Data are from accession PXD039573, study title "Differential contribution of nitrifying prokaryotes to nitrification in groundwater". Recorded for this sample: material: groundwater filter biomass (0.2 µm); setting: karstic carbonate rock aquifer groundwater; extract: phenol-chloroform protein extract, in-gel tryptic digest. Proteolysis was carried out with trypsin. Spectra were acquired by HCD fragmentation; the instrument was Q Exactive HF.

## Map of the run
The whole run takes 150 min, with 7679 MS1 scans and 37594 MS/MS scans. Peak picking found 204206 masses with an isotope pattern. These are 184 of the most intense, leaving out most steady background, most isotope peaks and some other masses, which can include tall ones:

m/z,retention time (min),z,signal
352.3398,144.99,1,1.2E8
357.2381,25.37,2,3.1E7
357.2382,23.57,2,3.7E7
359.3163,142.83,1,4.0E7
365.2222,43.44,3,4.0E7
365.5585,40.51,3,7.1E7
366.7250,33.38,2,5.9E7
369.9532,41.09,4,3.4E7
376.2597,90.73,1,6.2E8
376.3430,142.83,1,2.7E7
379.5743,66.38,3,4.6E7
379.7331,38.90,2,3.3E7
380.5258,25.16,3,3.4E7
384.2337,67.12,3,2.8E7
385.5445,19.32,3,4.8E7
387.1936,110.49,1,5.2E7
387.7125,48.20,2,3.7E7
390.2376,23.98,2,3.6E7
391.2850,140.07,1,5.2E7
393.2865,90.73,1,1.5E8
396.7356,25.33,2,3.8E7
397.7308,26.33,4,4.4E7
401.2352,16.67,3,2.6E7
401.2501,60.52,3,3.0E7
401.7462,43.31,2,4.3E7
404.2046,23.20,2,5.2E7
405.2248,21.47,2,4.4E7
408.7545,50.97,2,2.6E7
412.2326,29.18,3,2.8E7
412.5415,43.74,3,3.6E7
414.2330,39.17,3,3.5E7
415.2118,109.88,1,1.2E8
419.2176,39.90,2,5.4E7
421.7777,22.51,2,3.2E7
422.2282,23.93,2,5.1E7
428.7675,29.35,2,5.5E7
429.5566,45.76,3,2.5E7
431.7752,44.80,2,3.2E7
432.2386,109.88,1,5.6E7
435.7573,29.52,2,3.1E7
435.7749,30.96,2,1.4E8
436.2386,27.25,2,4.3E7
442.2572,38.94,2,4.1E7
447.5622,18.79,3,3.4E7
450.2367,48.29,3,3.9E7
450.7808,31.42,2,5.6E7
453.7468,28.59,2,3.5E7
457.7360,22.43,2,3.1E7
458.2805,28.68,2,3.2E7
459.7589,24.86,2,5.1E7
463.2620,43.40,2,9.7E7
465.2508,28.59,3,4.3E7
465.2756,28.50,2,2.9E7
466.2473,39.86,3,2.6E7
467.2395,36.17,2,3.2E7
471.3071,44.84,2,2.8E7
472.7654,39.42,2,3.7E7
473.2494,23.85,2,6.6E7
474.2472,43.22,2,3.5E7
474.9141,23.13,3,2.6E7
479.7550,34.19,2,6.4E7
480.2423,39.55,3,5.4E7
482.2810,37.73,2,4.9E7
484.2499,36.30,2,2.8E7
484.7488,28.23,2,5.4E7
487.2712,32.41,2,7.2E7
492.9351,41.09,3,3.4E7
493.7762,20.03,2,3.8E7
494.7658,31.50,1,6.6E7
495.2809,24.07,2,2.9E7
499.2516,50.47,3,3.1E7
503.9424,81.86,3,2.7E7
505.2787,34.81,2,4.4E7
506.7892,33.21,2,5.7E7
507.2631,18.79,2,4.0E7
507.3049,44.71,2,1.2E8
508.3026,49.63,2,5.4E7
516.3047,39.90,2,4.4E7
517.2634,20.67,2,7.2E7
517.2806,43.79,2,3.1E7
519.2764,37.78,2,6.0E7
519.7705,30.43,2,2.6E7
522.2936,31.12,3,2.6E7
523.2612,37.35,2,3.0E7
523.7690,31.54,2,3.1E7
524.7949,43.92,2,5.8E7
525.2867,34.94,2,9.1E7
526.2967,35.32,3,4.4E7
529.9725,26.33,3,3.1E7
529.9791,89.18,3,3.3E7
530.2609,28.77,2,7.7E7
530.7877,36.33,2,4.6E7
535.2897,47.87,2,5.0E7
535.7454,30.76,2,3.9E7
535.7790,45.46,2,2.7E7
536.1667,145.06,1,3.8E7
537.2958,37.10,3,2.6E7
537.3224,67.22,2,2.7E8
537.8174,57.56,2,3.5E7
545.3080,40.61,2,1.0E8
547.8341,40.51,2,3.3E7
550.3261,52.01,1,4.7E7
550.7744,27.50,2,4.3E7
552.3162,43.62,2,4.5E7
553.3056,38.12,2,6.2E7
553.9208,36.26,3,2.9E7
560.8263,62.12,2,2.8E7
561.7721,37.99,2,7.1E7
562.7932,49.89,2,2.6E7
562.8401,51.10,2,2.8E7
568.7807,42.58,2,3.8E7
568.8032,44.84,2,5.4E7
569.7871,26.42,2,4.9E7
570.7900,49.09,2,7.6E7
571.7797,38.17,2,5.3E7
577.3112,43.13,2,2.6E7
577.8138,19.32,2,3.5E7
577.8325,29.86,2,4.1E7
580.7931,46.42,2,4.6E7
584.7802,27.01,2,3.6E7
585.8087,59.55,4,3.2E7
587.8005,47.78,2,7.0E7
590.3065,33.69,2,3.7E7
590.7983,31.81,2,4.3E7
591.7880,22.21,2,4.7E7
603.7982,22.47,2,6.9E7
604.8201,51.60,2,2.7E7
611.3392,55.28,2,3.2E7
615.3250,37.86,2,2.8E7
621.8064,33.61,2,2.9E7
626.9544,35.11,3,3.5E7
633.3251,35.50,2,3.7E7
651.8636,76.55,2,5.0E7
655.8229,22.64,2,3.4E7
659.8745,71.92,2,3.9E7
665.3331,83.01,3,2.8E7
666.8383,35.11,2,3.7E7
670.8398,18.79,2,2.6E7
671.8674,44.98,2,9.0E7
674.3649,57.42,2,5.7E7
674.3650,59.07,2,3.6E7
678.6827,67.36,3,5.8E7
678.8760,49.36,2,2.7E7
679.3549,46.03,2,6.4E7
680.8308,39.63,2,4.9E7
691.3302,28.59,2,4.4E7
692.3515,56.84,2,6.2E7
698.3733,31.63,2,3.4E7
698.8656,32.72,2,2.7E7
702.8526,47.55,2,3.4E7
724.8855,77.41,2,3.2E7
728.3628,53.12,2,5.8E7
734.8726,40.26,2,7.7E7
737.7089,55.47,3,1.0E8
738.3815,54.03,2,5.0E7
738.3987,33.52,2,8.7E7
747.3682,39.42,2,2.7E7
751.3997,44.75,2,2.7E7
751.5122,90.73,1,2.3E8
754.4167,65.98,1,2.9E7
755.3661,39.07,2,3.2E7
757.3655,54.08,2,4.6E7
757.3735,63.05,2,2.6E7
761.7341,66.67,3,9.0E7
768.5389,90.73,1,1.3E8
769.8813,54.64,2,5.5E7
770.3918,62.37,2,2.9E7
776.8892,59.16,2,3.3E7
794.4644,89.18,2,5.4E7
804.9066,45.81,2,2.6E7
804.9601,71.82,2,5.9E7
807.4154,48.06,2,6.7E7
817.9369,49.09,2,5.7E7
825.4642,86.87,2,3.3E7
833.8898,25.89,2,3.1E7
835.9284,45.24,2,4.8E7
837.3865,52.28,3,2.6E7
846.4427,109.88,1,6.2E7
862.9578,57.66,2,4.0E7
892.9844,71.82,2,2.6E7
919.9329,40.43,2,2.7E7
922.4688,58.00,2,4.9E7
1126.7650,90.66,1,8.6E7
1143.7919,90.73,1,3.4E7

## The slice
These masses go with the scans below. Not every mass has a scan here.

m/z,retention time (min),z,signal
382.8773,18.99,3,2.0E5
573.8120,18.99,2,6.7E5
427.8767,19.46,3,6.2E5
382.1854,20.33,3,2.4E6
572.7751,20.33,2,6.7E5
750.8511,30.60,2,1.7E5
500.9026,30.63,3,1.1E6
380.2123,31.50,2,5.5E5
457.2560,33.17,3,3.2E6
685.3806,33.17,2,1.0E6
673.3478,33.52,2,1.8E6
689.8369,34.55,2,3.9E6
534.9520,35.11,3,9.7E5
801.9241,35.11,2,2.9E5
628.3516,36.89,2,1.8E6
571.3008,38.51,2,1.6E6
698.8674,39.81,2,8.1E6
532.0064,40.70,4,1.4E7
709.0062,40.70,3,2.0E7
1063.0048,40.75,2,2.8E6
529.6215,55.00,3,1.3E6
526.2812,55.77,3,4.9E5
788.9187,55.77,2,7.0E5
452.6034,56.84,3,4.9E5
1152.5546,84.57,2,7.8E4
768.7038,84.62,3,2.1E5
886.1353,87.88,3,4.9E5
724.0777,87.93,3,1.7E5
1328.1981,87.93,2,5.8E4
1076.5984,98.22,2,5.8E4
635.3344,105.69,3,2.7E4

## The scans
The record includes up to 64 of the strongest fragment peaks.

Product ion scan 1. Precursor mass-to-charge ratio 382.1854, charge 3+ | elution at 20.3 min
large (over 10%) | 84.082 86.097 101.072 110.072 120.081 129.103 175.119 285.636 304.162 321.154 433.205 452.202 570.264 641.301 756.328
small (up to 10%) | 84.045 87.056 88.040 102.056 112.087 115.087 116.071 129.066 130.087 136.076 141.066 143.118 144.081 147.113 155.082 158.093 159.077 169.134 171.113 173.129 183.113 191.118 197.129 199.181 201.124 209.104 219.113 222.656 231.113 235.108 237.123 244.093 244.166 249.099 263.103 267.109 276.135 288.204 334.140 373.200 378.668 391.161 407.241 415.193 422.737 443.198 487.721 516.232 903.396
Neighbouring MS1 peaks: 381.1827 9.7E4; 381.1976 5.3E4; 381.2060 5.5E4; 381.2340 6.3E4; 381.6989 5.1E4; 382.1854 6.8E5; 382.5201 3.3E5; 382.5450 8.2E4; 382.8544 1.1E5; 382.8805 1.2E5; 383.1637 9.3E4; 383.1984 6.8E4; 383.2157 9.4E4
Potential peptides:
- IGAFDAHEER (99%)
Annotation:
84.045 imm(E-H2O)
86.097 imm(L/I)
88.040 imm(D)
101.072 GA-CO internal
102.056 imm(E)
110.072 imm(H)
112.087 imm(R-NH3)
120.081 imm(F)
129.066 GA internal
143.118 a2
158.093 y1-NH3
171.113 b2
175.119 y1
191.118 AF-CO internal
209.104 AH internal
219.113 AF internal
235.108 FD-CO internal
249.099 HE-H2O internal
263.103 FD internal
267.109 HE internal
276.135 GAF internal
285.636 y4++
304.162 y2
321.154 y5++
334.140 AFD internal
378.668 y6++
391.161 GAFD internal
415.193 y3-H2O
433.205 y3
443.198 y7-H2O++
452.202 y7++
487.721 y8++
516.232 y9++
570.264 y4
641.301 y5
756.328 y6
903.396 y7

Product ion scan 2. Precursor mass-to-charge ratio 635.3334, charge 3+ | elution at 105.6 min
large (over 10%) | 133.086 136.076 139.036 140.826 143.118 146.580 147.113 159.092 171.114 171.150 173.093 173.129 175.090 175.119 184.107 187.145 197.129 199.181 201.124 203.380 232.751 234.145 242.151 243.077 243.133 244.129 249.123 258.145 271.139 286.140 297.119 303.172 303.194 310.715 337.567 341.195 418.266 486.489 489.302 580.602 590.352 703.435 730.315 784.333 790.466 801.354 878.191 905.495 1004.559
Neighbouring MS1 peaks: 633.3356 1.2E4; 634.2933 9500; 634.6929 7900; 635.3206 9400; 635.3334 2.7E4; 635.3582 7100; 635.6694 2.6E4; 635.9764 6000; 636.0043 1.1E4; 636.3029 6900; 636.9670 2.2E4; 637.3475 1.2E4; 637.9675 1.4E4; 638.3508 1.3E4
Potential peptides: unidentified

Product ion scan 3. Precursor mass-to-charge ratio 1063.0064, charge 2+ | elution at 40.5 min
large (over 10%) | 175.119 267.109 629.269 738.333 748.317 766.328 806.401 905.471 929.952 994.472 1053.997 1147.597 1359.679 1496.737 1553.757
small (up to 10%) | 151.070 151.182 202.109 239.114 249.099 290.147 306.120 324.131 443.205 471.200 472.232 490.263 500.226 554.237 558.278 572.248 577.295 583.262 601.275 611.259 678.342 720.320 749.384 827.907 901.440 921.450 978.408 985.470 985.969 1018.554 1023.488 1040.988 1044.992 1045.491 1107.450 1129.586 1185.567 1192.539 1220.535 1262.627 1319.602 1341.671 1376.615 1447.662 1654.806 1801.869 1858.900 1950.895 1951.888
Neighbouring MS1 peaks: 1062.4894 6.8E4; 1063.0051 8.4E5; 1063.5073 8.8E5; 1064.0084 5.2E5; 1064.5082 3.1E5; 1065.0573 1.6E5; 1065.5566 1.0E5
Potential peptides:
- HEGFTGHPDEIVGATSSLDR (99%)
Annotation:
175.119 y1
239.114 a2
249.099 b2-H2O
267.109 b2
290.147 y2
306.120 b3-H2O
324.131 b3
443.205 a4
471.200 b4
490.263 y4
572.248 b5
577.295 y5
601.275 a6
611.259 b6-H2O
629.269 b6
678.342 y6
738.333 a7
748.317 b7-H2O
749.384 y7
766.328 b7
806.401 y8
827.907 y16++
901.440 y17++
905.471 y9
929.952 y18++
978.408 b9
985.470 y19-H2O++
985.969 y19-H2O++ iso1
994.472 y19++
1018.554 y10
1053.997 p-H2O++
1107.450 b10
1129.586 y11-H2O
1147.597 y11
1192.539 a11
1220.535 b11
1262.627 y12
1319.602 b12
1341.671 y13-H2O
1359.679 y13
1376.615 b13
1447.662 b14
1496.737 y14
1553.757 y15
1654.806 y16
1801.869 y17
1858.900 y18
1950.895 b19
1951.888 b19 iso1

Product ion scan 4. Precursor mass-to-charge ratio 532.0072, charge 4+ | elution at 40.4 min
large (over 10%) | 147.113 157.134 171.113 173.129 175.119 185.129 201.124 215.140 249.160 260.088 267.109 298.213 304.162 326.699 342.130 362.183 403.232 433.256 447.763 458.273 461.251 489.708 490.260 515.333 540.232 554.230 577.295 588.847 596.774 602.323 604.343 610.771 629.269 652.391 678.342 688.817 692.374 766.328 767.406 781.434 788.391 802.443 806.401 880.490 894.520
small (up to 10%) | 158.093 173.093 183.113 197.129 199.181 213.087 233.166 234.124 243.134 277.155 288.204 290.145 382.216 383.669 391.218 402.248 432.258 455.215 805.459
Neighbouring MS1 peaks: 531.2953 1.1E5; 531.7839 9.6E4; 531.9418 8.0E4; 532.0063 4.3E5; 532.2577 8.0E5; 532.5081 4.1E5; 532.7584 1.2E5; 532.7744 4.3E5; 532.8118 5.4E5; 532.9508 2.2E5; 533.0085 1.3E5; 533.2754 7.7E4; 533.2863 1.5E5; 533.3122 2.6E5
The same neutral mass as scan 3, in a different charge state and at about the same time. The peaks in common include scan 3's b6, b7, y1, y2, y4, y5, y6 and y8.
Potential peptides:
- HEGFTGHPDEIVGATSSLDR (99%)
Annotation:
158.093 y1-NH3
175.119 y1
267.109 b2
290.145 y2
342.130 PDE internal
383.669 b7++
403.232 y3
455.215 PDEI internal
489.708 b9++
490.260 y4
554.230 b10++
577.295 y5
610.771 b11++
629.269 b6
678.342 y6
688.817 b13++
766.328 b7
788.391 y8-H2O
806.401 y8

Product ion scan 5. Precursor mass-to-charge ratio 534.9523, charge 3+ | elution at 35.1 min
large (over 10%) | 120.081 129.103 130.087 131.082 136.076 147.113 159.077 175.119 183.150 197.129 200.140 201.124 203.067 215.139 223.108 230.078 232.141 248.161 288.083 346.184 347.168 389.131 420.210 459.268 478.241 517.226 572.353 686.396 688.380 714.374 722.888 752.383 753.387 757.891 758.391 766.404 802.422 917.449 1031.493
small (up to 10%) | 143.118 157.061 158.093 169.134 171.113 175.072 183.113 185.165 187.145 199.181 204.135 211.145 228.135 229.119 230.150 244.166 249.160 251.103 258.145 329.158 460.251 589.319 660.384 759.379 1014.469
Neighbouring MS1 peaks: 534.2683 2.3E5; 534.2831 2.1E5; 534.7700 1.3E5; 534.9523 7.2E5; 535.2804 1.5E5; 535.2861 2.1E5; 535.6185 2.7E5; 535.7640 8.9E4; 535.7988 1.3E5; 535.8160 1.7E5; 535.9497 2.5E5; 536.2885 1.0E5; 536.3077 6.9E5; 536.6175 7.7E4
Potential peptides:
- ASYRPLNDNIINGR (99%)
Annotation:
131.082 a2
136.076 imm(Y)
158.093 y1-NH3
159.077 b2
175.119 y1
183.150 PL-CO internal
200.140 LN-CO internal
211.145 PL internal
223.108 SY-CO internal
228.135 LN internal
230.078 ND internal
232.141 y2
251.103 SY internal
329.158 y3-NH3
346.184 y3
459.268 y4
478.241 b4
572.353 y5
660.384 a6
686.396 y6
688.380 b6
714.374 y12-NH3++
722.888 y12++
757.891 y13-NH3++
758.391 y13-NH3++ iso1
766.404 y13++
802.422 b7
917.449 b8
1014.469 b9-NH3
1031.493 b9

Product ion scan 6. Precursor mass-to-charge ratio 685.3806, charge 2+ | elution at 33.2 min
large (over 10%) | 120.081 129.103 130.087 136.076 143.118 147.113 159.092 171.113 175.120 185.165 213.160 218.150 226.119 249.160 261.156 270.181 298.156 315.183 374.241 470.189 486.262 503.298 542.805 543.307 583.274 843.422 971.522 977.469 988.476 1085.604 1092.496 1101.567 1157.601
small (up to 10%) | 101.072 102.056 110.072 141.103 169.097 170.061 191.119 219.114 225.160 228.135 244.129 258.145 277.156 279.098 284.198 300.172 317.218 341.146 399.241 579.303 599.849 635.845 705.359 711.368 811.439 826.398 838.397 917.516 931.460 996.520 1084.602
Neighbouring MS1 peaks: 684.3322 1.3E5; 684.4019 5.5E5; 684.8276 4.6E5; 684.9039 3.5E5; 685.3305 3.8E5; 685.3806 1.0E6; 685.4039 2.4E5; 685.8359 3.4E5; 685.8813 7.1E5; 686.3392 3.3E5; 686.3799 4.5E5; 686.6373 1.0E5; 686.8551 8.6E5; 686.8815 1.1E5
Potential peptides:
- VLWKPNEEINK (99%)
Annotation:
102.056 imm(E)
129.103 y1-H2O
130.087 y1-NH3
147.113 y1
159.092 imm(W)
185.165 a2
213.160 b2
244.129 y2-NH3
261.156 y2
341.146 PNE internal
374.241 y3
399.241 b3
470.189 PNEE internal
486.262 y8++
579.303 y9++
583.274 PNEEI internal
635.845 y10++
826.398 y7-NH3
843.422 y7
971.522 y8
996.520 b8
1157.601 y9

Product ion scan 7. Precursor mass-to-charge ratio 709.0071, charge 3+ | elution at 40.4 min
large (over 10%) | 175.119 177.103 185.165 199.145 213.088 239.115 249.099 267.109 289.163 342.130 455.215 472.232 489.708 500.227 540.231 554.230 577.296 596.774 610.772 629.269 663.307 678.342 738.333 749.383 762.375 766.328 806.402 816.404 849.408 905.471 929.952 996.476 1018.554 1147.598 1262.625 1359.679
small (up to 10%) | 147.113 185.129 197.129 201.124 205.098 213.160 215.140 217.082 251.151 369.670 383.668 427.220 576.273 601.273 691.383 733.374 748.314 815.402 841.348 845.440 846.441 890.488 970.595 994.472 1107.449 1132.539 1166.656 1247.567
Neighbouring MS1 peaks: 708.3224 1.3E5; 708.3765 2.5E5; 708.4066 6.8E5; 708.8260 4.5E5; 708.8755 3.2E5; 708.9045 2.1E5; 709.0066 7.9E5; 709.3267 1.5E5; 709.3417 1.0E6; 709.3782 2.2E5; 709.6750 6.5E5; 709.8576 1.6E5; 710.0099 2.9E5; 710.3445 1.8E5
The same neutral mass as scan 4, in a different charge state and at about the same time. Recurring here: scan 4's b7++, b9++, b10++, b11++, y1, y5, y6 and y8.
Potential peptides:
- HEGFTGHPDEIVGATSSLDR (99%)
Annotation:
175.119 y1
177.103 GF-CO internal
185.165 IV-CO internal
201.124 SL internal
205.098 GF internal
213.088 PD internal
213.160 IV internal
239.115 a2
249.099 b2-H2O
267.109 b2
342.130 PDE internal
383.668 b7++
455.215 PDEI internal
489.708 b9++
554.230 b10++
577.296 y5
601.273 a6
610.772 b11++
629.269 b6
678.342 y6
738.333 a7
748.314 b7-H2O
749.383 y7
766.328 b7
806.402 y8
905.471 y9
929.952 y18++
994.472 y19++
1018.554 y10
1107.449 b10
1147.598 y11
1262.625 y12
1359.679 y13

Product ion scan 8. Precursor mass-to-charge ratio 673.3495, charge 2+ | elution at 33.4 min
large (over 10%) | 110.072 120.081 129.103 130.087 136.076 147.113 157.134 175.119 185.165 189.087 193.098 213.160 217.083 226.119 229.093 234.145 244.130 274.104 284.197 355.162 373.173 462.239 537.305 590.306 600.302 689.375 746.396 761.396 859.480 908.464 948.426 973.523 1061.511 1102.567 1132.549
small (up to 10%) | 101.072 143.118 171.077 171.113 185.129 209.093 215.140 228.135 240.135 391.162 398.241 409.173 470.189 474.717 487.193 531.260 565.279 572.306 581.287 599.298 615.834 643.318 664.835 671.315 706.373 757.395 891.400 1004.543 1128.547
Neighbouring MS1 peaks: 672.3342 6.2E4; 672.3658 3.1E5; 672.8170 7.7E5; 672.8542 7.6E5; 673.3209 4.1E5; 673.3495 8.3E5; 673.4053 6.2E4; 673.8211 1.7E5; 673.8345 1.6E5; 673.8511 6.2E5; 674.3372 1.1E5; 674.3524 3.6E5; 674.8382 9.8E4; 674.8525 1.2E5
Potential peptides:
- DKENIGVGTWAR (99%)
Annotation:
175.119 y1
226.119 b2-H2O
244.130 b2
355.162 b3-H2O
373.173 b3
470.189 b4-NH3
572.306 a5
590.306 y5
600.302 b5
615.834 y11++
664.835 p-NH3++
689.375 y6
746.396 y7
859.480 y8
973.523 y9
1102.567 y10

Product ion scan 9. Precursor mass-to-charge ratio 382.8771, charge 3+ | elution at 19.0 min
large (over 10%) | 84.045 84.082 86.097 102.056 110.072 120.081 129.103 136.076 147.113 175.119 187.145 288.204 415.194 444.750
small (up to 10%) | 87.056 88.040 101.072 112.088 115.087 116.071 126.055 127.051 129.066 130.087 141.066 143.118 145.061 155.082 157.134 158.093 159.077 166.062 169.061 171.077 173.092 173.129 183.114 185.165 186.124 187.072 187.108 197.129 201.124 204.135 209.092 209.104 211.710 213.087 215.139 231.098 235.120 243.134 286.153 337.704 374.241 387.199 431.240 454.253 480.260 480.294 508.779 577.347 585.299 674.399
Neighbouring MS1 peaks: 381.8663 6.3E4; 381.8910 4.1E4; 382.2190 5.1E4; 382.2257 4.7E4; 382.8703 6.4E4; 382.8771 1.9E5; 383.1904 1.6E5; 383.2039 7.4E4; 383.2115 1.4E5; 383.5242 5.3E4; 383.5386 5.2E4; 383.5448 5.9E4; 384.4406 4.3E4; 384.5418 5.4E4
Potential peptides:
- REELGSTGIGK (85%)
Annotation:
84.045 imm(E-H2O)
84.082 imm(K-NH3)
86.097 imm(L/I)
102.056 imm(E)
112.088 imm(R-NH3)
129.103 y1-H2O
130.087 y1-NH3
147.113 y1
186.124 y2-H2O
187.108 y2-NH3
204.135 y2
286.153 b2
374.241 y4
387.199 b7++
415.194 b3
431.240 y9++
585.299 b5

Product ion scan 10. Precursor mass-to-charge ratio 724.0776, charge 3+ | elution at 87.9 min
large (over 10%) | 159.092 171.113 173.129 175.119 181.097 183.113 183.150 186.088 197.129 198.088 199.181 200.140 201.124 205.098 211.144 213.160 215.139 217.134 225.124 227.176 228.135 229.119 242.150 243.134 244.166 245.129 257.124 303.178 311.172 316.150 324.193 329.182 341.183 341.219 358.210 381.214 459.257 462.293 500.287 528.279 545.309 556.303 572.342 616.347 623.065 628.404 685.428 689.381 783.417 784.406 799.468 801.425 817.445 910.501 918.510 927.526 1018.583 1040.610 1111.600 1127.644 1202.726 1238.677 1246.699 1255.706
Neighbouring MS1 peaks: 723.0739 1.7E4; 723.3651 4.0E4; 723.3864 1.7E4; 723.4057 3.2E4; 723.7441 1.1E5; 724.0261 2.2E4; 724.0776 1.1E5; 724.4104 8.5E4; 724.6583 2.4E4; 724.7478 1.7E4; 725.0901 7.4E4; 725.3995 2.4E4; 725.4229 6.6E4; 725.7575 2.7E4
Potential peptides:
- QVIGFAGQLQSLQNILTNPK picked at isotope +1 (99%)
Annotation:
171.113 IG internal
173.129 SL-CO internal
183.113 SL-H2O internal
186.088 GQ internal
197.129 LT-H2O internal
199.181 IL-CO internal
200.140 a2
201.124 SL internal
205.098 GF internal
213.160 VI internal
215.139 LT internal
227.176 IL internal
228.135 b2
242.150 QL internal
244.166 y2
257.124 AGQ internal
311.172 LQS-H2O internal
324.193 b3-NH3
329.182 LQS internal
341.183 y3-NH3
341.219 b3
358.210 y3
381.214 b4-NH3
459.257 y4
528.279 b5-NH3
545.309 b5
572.342 y5
616.347 b6
685.428 y6
783.417 b8-H2O
784.406 b8-NH3
799.468 y7
801.425 b8
910.501 y8-NH3
927.526 y8
1040.610 y9
1111.600 b11-H2O
1127.644 y10
1238.677 y11-NH3
1255.706 y11

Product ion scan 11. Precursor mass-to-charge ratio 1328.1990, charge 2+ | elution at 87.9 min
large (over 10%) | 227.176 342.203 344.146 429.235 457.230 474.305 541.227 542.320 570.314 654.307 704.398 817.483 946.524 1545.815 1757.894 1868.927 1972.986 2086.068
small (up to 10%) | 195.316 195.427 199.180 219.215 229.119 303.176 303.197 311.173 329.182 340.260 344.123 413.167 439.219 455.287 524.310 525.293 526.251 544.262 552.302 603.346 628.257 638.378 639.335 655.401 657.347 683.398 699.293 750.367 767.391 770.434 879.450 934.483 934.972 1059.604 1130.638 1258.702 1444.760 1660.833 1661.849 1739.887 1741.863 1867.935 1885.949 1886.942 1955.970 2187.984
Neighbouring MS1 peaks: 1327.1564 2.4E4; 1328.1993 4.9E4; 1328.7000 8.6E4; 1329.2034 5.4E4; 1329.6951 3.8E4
Potential peptides:
- IDDLLISQPDTGEQALEITESLVR (99%)
Annotation:
199.180 LL-CO internal
227.176 LL internal
229.119 b2
311.173 ISQ-H2O internal
329.182 ISQ internal
340.260 LLI internal
342.203 DLL internal
344.146 b3
429.235 a4
439.219 b4-H2O
455.287 DLLI internal
457.230 b4
474.305 y4
542.320 a5
552.302 b5-H2O
570.314 b5
603.346 y5
628.257 PDTGEQ internal
655.401 a6
683.398 b6
704.398 y6
770.434 b7
817.483 y7
879.450 y16++
934.483 y17-H2O++
934.972 y17-NH3++
946.524 y8
1059.604 y9
1130.638 y10
1258.702 y11
1444.760 y13
1545.815 y14
1660.833 y15
1661.849 y15 iso1
1739.887 y16-H2O
1757.894 y16
1867.935 y17-H2O
1868.927 y17-NH3
1885.949 y17
1955.970 y18-NH3
1972.986 y18
2086.068 y19

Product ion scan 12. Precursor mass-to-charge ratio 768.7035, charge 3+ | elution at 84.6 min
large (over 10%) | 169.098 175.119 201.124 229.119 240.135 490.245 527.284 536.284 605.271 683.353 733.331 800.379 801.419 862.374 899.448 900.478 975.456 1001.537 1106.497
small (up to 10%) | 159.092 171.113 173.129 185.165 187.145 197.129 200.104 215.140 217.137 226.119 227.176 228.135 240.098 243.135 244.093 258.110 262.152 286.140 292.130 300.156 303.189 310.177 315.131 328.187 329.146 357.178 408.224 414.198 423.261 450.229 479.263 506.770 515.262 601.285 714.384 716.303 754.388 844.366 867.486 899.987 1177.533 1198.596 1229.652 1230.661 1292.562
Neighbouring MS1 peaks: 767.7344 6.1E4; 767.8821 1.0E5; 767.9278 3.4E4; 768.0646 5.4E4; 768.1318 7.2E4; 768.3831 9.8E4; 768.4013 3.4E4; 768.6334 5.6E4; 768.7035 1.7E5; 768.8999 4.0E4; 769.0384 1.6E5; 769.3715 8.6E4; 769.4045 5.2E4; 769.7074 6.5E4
Potential peptides:
- VADQISDAVLDAMLEQDPMSR (99%)
Annotation:
171.113 b2
173.129 IS-CO internal
175.119 y1
201.124 IS internal
215.140 LE-CO internal
229.119 LD internal
240.098 EQ-H2O internal
243.135 LE internal
244.093 DQ internal
258.110 EQ internal
262.152 y2
286.140 b3
300.156 LDA internal
315.131 ADQ internal
328.187 VLD internal
357.178 DQI internal
414.198 b4
490.245 y4
527.284 b5
605.271 y5
716.303 y6-NH3
733.331 y6
800.379 b8
844.366 y7-H2O
862.374 y7
899.448 b9
975.456 y8
1106.497 y9
1177.533 y10
1198.596 b12
1292.562 y11

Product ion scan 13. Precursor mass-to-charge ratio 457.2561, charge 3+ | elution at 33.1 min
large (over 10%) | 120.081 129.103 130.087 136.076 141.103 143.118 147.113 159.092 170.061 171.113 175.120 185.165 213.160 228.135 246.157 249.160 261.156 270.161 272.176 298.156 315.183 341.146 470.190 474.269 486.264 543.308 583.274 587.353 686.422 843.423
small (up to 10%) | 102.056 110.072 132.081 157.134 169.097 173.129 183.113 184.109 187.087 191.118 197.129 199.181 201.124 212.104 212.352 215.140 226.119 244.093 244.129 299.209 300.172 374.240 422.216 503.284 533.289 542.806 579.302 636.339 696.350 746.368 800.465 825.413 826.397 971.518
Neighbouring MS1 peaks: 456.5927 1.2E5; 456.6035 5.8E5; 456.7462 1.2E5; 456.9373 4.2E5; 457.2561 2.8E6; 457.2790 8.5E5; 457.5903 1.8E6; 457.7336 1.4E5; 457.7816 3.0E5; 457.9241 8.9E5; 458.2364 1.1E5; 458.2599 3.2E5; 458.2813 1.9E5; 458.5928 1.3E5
The same neutral mass as scan 6, at another charge and at about the same time. Shared peaks include scan 6's b2, y1, y2, y3, y7, y8, y8++ and y9++.
Potential peptides:
- VLWKPNEEINK (99%)
Annotation:
102.056 imm(E)
129.103 y1-H2O
130.087 y1-NH3
147.113 y1
159.092 imm(W)
185.165 a2
213.160 b2
244.129 y2-NH3
261.156 y2
341.146 PNE internal
374.240 y3
422.216 y7++
470.190 PNEE internal
486.264 y8++
503.284 y4
579.302 y9++
583.274 PNEEI internal
746.368 y6
825.413 y7-H2O
826.397 y7-NH3
843.423 y7
971.518 y8

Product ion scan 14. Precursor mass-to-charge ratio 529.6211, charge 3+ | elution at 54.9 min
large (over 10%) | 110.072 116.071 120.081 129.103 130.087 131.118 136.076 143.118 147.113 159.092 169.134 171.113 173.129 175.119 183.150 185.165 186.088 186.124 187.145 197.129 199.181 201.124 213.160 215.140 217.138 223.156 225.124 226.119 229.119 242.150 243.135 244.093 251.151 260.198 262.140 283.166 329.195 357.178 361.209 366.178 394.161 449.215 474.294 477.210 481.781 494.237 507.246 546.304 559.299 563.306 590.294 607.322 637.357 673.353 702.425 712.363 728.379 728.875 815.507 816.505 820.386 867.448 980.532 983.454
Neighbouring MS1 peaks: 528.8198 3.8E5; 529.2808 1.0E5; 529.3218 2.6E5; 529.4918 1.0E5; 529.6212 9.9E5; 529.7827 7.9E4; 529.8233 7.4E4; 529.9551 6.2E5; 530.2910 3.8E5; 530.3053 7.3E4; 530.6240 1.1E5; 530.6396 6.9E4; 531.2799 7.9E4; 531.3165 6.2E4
Potential peptides:
- IHDLQITEYLVDK (75%)
Annotation:
110.072 imm(H)
129.103 y1-H2O
130.087 y1-NH3
136.076 imm(Y)
147.113 y1
185.165 LV-CO internal
187.145 IT-CO internal
197.129 IT-H2O internal
201.124 DL-CO internal
213.160 LV internal
215.140 IT internal
223.156 a2
229.119 DL internal
242.150 LQ internal
251.151 b2
262.140 y2
357.178 DLQ internal
361.209 y3
366.178 b3
394.161 TEY internal
474.294 y4
494.237 HDLQ internal
507.246 ITEY internal
590.294 b5-NH3
607.322 b5
637.357 y5
712.363 b12-NH3++
728.379 y12-H2O++
728.875 y12-NH3++
867.448 y7
980.532 y8

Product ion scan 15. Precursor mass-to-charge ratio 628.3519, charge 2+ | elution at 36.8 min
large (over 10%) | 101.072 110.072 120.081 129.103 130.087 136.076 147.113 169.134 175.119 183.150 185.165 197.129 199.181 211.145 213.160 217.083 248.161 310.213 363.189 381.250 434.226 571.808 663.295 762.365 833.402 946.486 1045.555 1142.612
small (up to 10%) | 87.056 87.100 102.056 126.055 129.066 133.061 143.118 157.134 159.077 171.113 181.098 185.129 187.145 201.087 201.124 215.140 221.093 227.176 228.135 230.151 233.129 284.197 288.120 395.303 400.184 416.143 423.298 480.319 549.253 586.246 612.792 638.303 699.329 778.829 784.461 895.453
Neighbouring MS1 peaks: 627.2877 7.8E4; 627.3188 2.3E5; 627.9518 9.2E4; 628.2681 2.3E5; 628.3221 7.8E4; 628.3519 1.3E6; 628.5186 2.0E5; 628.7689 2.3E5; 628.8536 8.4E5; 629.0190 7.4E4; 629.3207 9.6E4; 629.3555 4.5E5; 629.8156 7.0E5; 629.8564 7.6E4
Potential peptides:
- IPVIAVNDADTK (99%)
Annotation:
87.056 imm(N)
129.103 y1-H2O
130.087 y1-NH3
143.118 AV-CO internal
147.113 y1
157.134 IA-CO internal
169.134 PV-CO internal
171.113 AV internal
183.150 a2
185.129 IA internal
185.165 VI-CO internal
197.129 PV internal
211.145 b2
213.160 VI internal
217.083 DT internal
230.151 y2-H2O
248.161 y2
284.197 VIA internal
288.120 ADT internal
310.213 b3
363.189 y3
381.250 PVIA internal
395.303 a4
400.184 AVND internal
416.143 NDAD internal
423.298 b4
434.226 y4
480.319 PVIAV internal
549.253 y5
571.808 y11++
663.295 y6
762.365 y7
833.402 y8
946.486 y9
1045.555 y10
1142.612 y11

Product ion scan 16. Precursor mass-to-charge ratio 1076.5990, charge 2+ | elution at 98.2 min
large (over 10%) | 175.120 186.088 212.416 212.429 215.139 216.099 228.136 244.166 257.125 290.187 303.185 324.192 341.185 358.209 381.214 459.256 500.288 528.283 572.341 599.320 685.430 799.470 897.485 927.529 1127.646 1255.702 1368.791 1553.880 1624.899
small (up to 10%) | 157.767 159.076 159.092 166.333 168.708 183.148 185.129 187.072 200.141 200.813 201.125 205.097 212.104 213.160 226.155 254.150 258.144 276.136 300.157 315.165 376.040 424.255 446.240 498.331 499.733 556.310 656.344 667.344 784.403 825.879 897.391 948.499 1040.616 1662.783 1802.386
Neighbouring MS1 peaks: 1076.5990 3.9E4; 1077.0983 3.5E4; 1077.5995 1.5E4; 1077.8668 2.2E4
Potential peptides:
- [-17.0265]-QVIGFAGQLQSLQNILTNPK (99%)
Annotation:
186.088 GQ internal
200.141 NI-CO internal
201.125 SL internal
205.097 GF internal
212.104 NP internal
213.160 VI internal
215.139 LT internal
216.099 QS internal
226.155 y2-H2O
228.136 NI internal
244.166 y2
257.125 AGQ internal
276.136 GFA internal
324.192 b3
341.185 y3-NH3
358.209 y3
381.214 b4
459.256 y4
500.288 a5
528.283 b5
572.341 y5
599.320 b6
656.344 b7
685.430 y6
784.403 b8
799.470 y7
897.485 b9
927.529 y8
1040.616 y9
1127.646 y10
1255.702 y11
1368.791 y12
1553.880 y14
1624.899 y15

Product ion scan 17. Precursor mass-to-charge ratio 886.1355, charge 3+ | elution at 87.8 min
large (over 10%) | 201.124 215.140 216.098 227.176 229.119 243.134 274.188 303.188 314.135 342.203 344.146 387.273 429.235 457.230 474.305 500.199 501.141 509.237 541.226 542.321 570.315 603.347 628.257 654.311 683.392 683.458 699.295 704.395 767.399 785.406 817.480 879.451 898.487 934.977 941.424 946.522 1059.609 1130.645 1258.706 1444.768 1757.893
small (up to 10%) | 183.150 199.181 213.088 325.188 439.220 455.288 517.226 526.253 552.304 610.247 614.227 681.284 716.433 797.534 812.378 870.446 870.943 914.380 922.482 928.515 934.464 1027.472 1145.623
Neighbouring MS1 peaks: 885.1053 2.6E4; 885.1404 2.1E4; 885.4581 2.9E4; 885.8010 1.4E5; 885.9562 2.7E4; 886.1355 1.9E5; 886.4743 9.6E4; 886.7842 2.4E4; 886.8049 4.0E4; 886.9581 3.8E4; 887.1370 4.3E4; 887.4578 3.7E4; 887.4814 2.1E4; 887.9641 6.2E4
Potential peptides:
- IDDLLISQPDTGEQALEITESLVR picked at isotope +1 (99%)
Annotation:
199.181 LL-CO internal
201.124 a2
213.088 PD internal
215.140 IT internal
216.098 SQ internal
227.176 LL internal
229.119 b2
243.134 LE internal
274.188 y2
314.135 PDT internal
342.203 DLL internal
344.146 b3
387.273 y3
429.235 a4
439.220 b4-H2O
455.288 DLLI internal
457.230 b4
474.305 y4
500.199 PDTGE internal
542.321 a5
552.304 b5-H2O
570.315 b5
603.347 y5
628.257 PDTGEQ internal
704.395 y6
817.480 y7
870.446 y16-H2O++
870.943 y16-NH3++
879.451 y16++
898.487 b8
928.515 y8-H2O
946.522 y8
1059.609 y9
1130.645 y10
1258.706 y11
1444.768 y13
1757.893 y16

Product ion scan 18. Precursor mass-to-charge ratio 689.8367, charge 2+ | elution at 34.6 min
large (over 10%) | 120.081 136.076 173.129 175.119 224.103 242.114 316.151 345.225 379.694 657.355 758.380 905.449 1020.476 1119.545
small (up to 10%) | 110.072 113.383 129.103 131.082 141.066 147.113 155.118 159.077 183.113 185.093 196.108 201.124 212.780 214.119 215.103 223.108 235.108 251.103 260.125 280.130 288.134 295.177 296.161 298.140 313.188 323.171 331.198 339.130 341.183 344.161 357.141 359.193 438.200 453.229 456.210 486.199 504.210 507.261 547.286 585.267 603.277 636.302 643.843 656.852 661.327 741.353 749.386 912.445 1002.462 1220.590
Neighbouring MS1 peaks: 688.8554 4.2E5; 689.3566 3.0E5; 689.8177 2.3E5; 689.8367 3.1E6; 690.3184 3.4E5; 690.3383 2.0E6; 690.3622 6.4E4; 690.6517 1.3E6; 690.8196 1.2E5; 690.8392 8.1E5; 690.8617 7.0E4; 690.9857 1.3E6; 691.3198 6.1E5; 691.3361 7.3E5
Potential peptides:
- GTTVDFPNSDAVR (99%)
Annotation:
120.081 imm(F)
131.082 a2
141.066 b2-H2O
159.077 b2
173.129 TV-CO internal
175.119 y1
183.113 TV-H2O internal
201.124 TV internal
215.103 VD internal
242.114 b3-H2O
260.125 b3
298.140 TVD-H2O internal
316.151 TVD internal
331.198 a4
341.183 b4-H2O
345.225 y3
359.193 b4
379.694 y7++
453.229 y8++
456.210 b5-H2O
547.286 y5
603.277 b6-H2O
661.327 y6
741.353 y7-NH3
758.380 y7
905.449 y8
1002.462 y9-H2O
1020.476 y9
1119.545 y10
1220.590 y11

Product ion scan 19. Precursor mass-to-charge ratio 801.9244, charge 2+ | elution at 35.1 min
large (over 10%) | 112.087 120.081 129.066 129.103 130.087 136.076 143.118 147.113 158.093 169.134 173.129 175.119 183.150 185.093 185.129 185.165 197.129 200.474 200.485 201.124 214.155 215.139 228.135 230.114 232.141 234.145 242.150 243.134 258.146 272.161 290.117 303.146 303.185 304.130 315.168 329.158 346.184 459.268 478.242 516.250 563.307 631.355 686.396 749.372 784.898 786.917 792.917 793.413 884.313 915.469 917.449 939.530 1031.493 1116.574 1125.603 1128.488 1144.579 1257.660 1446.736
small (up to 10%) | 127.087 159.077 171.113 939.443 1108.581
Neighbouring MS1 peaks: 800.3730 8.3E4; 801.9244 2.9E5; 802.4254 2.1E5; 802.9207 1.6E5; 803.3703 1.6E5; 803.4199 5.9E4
Same neutral mass as scan 5, at another charge and at about the same time. The peaks in common include that scan's b4, b8, b9, y1, y2, y3, y4 and y6.
Potential peptides:
- ASYRPLNDNIINGR (99%)
Annotation:
112.087 imm(R-NH3)
136.076 imm(Y)
158.093 y1-NH3
159.077 b2
175.119 y1
228.135 LN internal
232.141 y2
304.130 b3-H2O
329.158 y3-NH3
346.184 y3
459.268 y4
478.242 b4
516.250 b9++
563.307 y10++
686.396 y6
792.917 p-H2O++
793.413 p-NH3++
915.469 y8
917.449 b8
1031.493 b9
1108.581 y10-NH3
1125.603 y10
1144.579 b10
1257.660 b11

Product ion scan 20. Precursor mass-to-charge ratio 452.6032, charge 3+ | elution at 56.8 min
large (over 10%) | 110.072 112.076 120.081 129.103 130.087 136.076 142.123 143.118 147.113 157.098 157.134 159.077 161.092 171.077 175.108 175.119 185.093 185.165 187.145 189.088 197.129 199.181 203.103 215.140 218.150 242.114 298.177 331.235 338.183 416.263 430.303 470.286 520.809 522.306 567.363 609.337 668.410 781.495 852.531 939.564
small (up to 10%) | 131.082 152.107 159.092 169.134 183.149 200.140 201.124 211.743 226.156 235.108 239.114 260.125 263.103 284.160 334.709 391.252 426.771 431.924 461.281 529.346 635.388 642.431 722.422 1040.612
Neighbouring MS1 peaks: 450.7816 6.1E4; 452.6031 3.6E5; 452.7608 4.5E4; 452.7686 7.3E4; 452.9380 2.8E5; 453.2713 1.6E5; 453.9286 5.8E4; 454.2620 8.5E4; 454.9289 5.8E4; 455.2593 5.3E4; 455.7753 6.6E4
Potential peptides:
- TTLTSAITHVLAK (75%)
Annotation:
110.072 imm(H)
129.103 y1-H2O
130.087 y1-NH3
131.082 SA-CO internal
147.113 y1
159.077 SA internal
161.092 TS-CO internal
171.077 TS-H2O internal
175.108 a2
185.093 b2-H2O
187.145 TL-CO internal
189.088 TS internal
197.129 TL-H2O internal
200.140 y2-H2O
201.124 y2-NH3
203.103 b2
215.140 TL internal
218.150 y2
239.114 TH internal
242.114 TSA-H2O internal
260.125 TSA internal
298.177 b3-H2O
331.235 y3
334.709 y6++
338.183 THV internal
391.252 y7++
426.771 y8++
430.303 y4
461.281 y9-H2O++
470.286 y9++
520.809 y10++
567.363 y5
668.410 y6
781.495 y7
852.531 y8
939.564 y9
1040.612 y10

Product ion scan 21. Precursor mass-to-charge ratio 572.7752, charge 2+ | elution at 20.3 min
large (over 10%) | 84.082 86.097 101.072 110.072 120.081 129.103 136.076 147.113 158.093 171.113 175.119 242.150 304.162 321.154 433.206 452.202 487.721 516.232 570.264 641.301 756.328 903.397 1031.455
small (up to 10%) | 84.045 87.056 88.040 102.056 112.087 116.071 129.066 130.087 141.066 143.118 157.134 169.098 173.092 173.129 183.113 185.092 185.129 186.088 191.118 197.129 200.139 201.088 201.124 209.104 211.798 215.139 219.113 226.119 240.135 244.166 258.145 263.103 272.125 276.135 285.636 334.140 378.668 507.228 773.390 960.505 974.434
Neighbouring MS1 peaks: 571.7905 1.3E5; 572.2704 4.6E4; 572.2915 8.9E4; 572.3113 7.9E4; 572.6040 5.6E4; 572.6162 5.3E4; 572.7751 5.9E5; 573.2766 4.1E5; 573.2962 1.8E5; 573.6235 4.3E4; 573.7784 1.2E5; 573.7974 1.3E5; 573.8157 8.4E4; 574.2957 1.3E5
The same neutral mass as scan 1, in a different charge state and at about the same time. The peaks in common include that scan's y5, y5++, y6, y6++, y7, y7++, y8++ and y9++.
Potential peptides:
- IGAFDAHEER (99%)
Annotation:
84.045 imm(E-H2O)
86.097 imm(L/I)
88.040 imm(D)
101.072 GA-CO internal
102.056 imm(E)
110.072 imm(H)
112.087 imm(R-NH3)
120.081 imm(F)
129.066 GA internal
143.118 a2
158.093 y1-NH3
171.113 b2
175.119 y1
191.118 AF-CO internal
209.104 AH internal
219.113 AF internal
242.150 b3
263.103 FD internal
276.135 GAF internal
304.162 y2
321.154 y5++
334.140 AFD internal
378.668 y6++
433.206 y3
452.202 y7++
487.721 y8++
507.228 y9-H2O++
516.232 y9++
570.264 y4
641.301 y5
756.328 y6
903.397 y7
974.434 y8
1031.455 y9

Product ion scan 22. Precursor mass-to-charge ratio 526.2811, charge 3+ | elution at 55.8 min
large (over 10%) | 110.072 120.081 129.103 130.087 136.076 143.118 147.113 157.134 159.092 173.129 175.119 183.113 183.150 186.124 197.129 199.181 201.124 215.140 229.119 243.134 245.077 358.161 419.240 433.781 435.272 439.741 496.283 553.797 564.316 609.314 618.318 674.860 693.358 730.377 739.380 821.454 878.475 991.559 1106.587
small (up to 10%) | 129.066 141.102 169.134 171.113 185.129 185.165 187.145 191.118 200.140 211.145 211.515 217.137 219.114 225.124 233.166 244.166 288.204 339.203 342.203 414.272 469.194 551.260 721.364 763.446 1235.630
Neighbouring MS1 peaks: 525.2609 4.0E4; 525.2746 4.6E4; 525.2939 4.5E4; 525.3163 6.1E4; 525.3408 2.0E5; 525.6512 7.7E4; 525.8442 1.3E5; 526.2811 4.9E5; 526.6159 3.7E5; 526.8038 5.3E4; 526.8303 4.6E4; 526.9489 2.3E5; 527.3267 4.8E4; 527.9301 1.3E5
Potential peptides:
- VELEDLGKEEFLR (99%)
Annotation:
120.081 imm(F)
143.118 LG-CO internal
171.113 LG internal
175.119 y1
186.124 GK internal
201.124 a2
215.140 EL-CO internal
225.124 EL-H2O internal
229.119 b2
243.134 EL internal
245.077 ED internal
288.204 y2
342.203 b3
358.161 LED internal
435.272 y3
439.741 y7++
496.283 y8++
553.797 y9++
564.316 y4
609.314 y10-H2O++
618.318 y10++
674.860 y11++
693.358 y5
730.377 y12-H2O++
739.380 y12++
821.454 y6
878.475 y7
991.559 y8
1106.587 y9
1235.630 y10

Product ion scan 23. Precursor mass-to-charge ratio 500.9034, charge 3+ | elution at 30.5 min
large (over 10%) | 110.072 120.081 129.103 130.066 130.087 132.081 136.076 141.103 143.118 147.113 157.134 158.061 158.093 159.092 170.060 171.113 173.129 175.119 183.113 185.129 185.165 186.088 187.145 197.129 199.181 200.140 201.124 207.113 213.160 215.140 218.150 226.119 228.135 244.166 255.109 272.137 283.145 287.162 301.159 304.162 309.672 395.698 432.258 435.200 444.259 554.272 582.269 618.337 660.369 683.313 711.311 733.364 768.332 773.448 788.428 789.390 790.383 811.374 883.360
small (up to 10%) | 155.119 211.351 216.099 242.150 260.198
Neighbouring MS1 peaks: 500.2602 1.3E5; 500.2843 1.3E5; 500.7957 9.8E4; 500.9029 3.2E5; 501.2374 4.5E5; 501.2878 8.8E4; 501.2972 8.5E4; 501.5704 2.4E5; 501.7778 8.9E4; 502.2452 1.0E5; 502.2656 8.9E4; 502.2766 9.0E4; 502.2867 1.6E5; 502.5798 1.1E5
Potential peptides:
- DRYFEGDWKER (99%)
Annotation:
120.081 imm(F)
136.076 imm(Y)
158.093 y1-NH3
159.092 imm(W)
175.119 y1
255.109 b2-NH3
272.137 b2
301.159 y4-NH3++
304.162 y2
309.672 y4++
395.698 y6++
432.258 y3
435.200 b3
554.272 a4
582.269 b4
618.337 y4
683.313 a5
711.311 b5
733.364 y5
768.332 b6
790.383 y6
883.360 b7

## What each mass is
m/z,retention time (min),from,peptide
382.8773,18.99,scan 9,REELGSTGIGK
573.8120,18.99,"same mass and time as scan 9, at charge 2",REELGSTGIGK
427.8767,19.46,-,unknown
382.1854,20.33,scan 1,IGAFDAHEER
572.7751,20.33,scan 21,IGAFDAHEER
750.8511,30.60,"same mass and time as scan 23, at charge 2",DRYFEGDWKER
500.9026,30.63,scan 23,DRYFEGDWKER
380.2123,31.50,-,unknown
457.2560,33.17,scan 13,VLWKPNEEINK
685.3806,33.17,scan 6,VLWKPNEEINK
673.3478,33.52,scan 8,DKENIGVGTWAR
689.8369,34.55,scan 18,GTTVDFPNSDAVR
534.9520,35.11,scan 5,ASYRPLNDNIINGR
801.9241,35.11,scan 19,ASYRPLNDNIINGR
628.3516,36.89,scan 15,IPVIAVNDADTK
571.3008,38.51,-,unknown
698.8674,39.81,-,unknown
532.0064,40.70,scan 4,HEGFTGHPDEIVGATSSLDR
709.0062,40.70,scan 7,HEGFTGHPDEIVGATSSLDR
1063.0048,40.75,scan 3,HEGFTGHPDEIVGATSSLDR
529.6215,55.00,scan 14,IHDLQITEYLVDK (uncertain)
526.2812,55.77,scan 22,VELEDLGKEEFLR
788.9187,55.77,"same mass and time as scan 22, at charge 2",VELEDLGKEEFLR
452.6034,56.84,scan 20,TTLTSAITHVLAK (uncertain)
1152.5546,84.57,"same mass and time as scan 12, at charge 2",VADQISDAVLDAMLEQDPMSR
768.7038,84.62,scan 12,VADQISDAVLDAMLEQDPMSR
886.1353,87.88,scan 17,IDDLLISQPDTGEQALEITESLVR picked at isotope +1
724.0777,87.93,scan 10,QVIGFAGQLQSLQNILTNPK picked at isotope +1
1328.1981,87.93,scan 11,IDDLLISQPDTGEQALEITESLVR
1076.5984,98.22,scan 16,[-17.0265]-QVIGFAGQLQSLQNILTNPK
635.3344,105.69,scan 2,unknown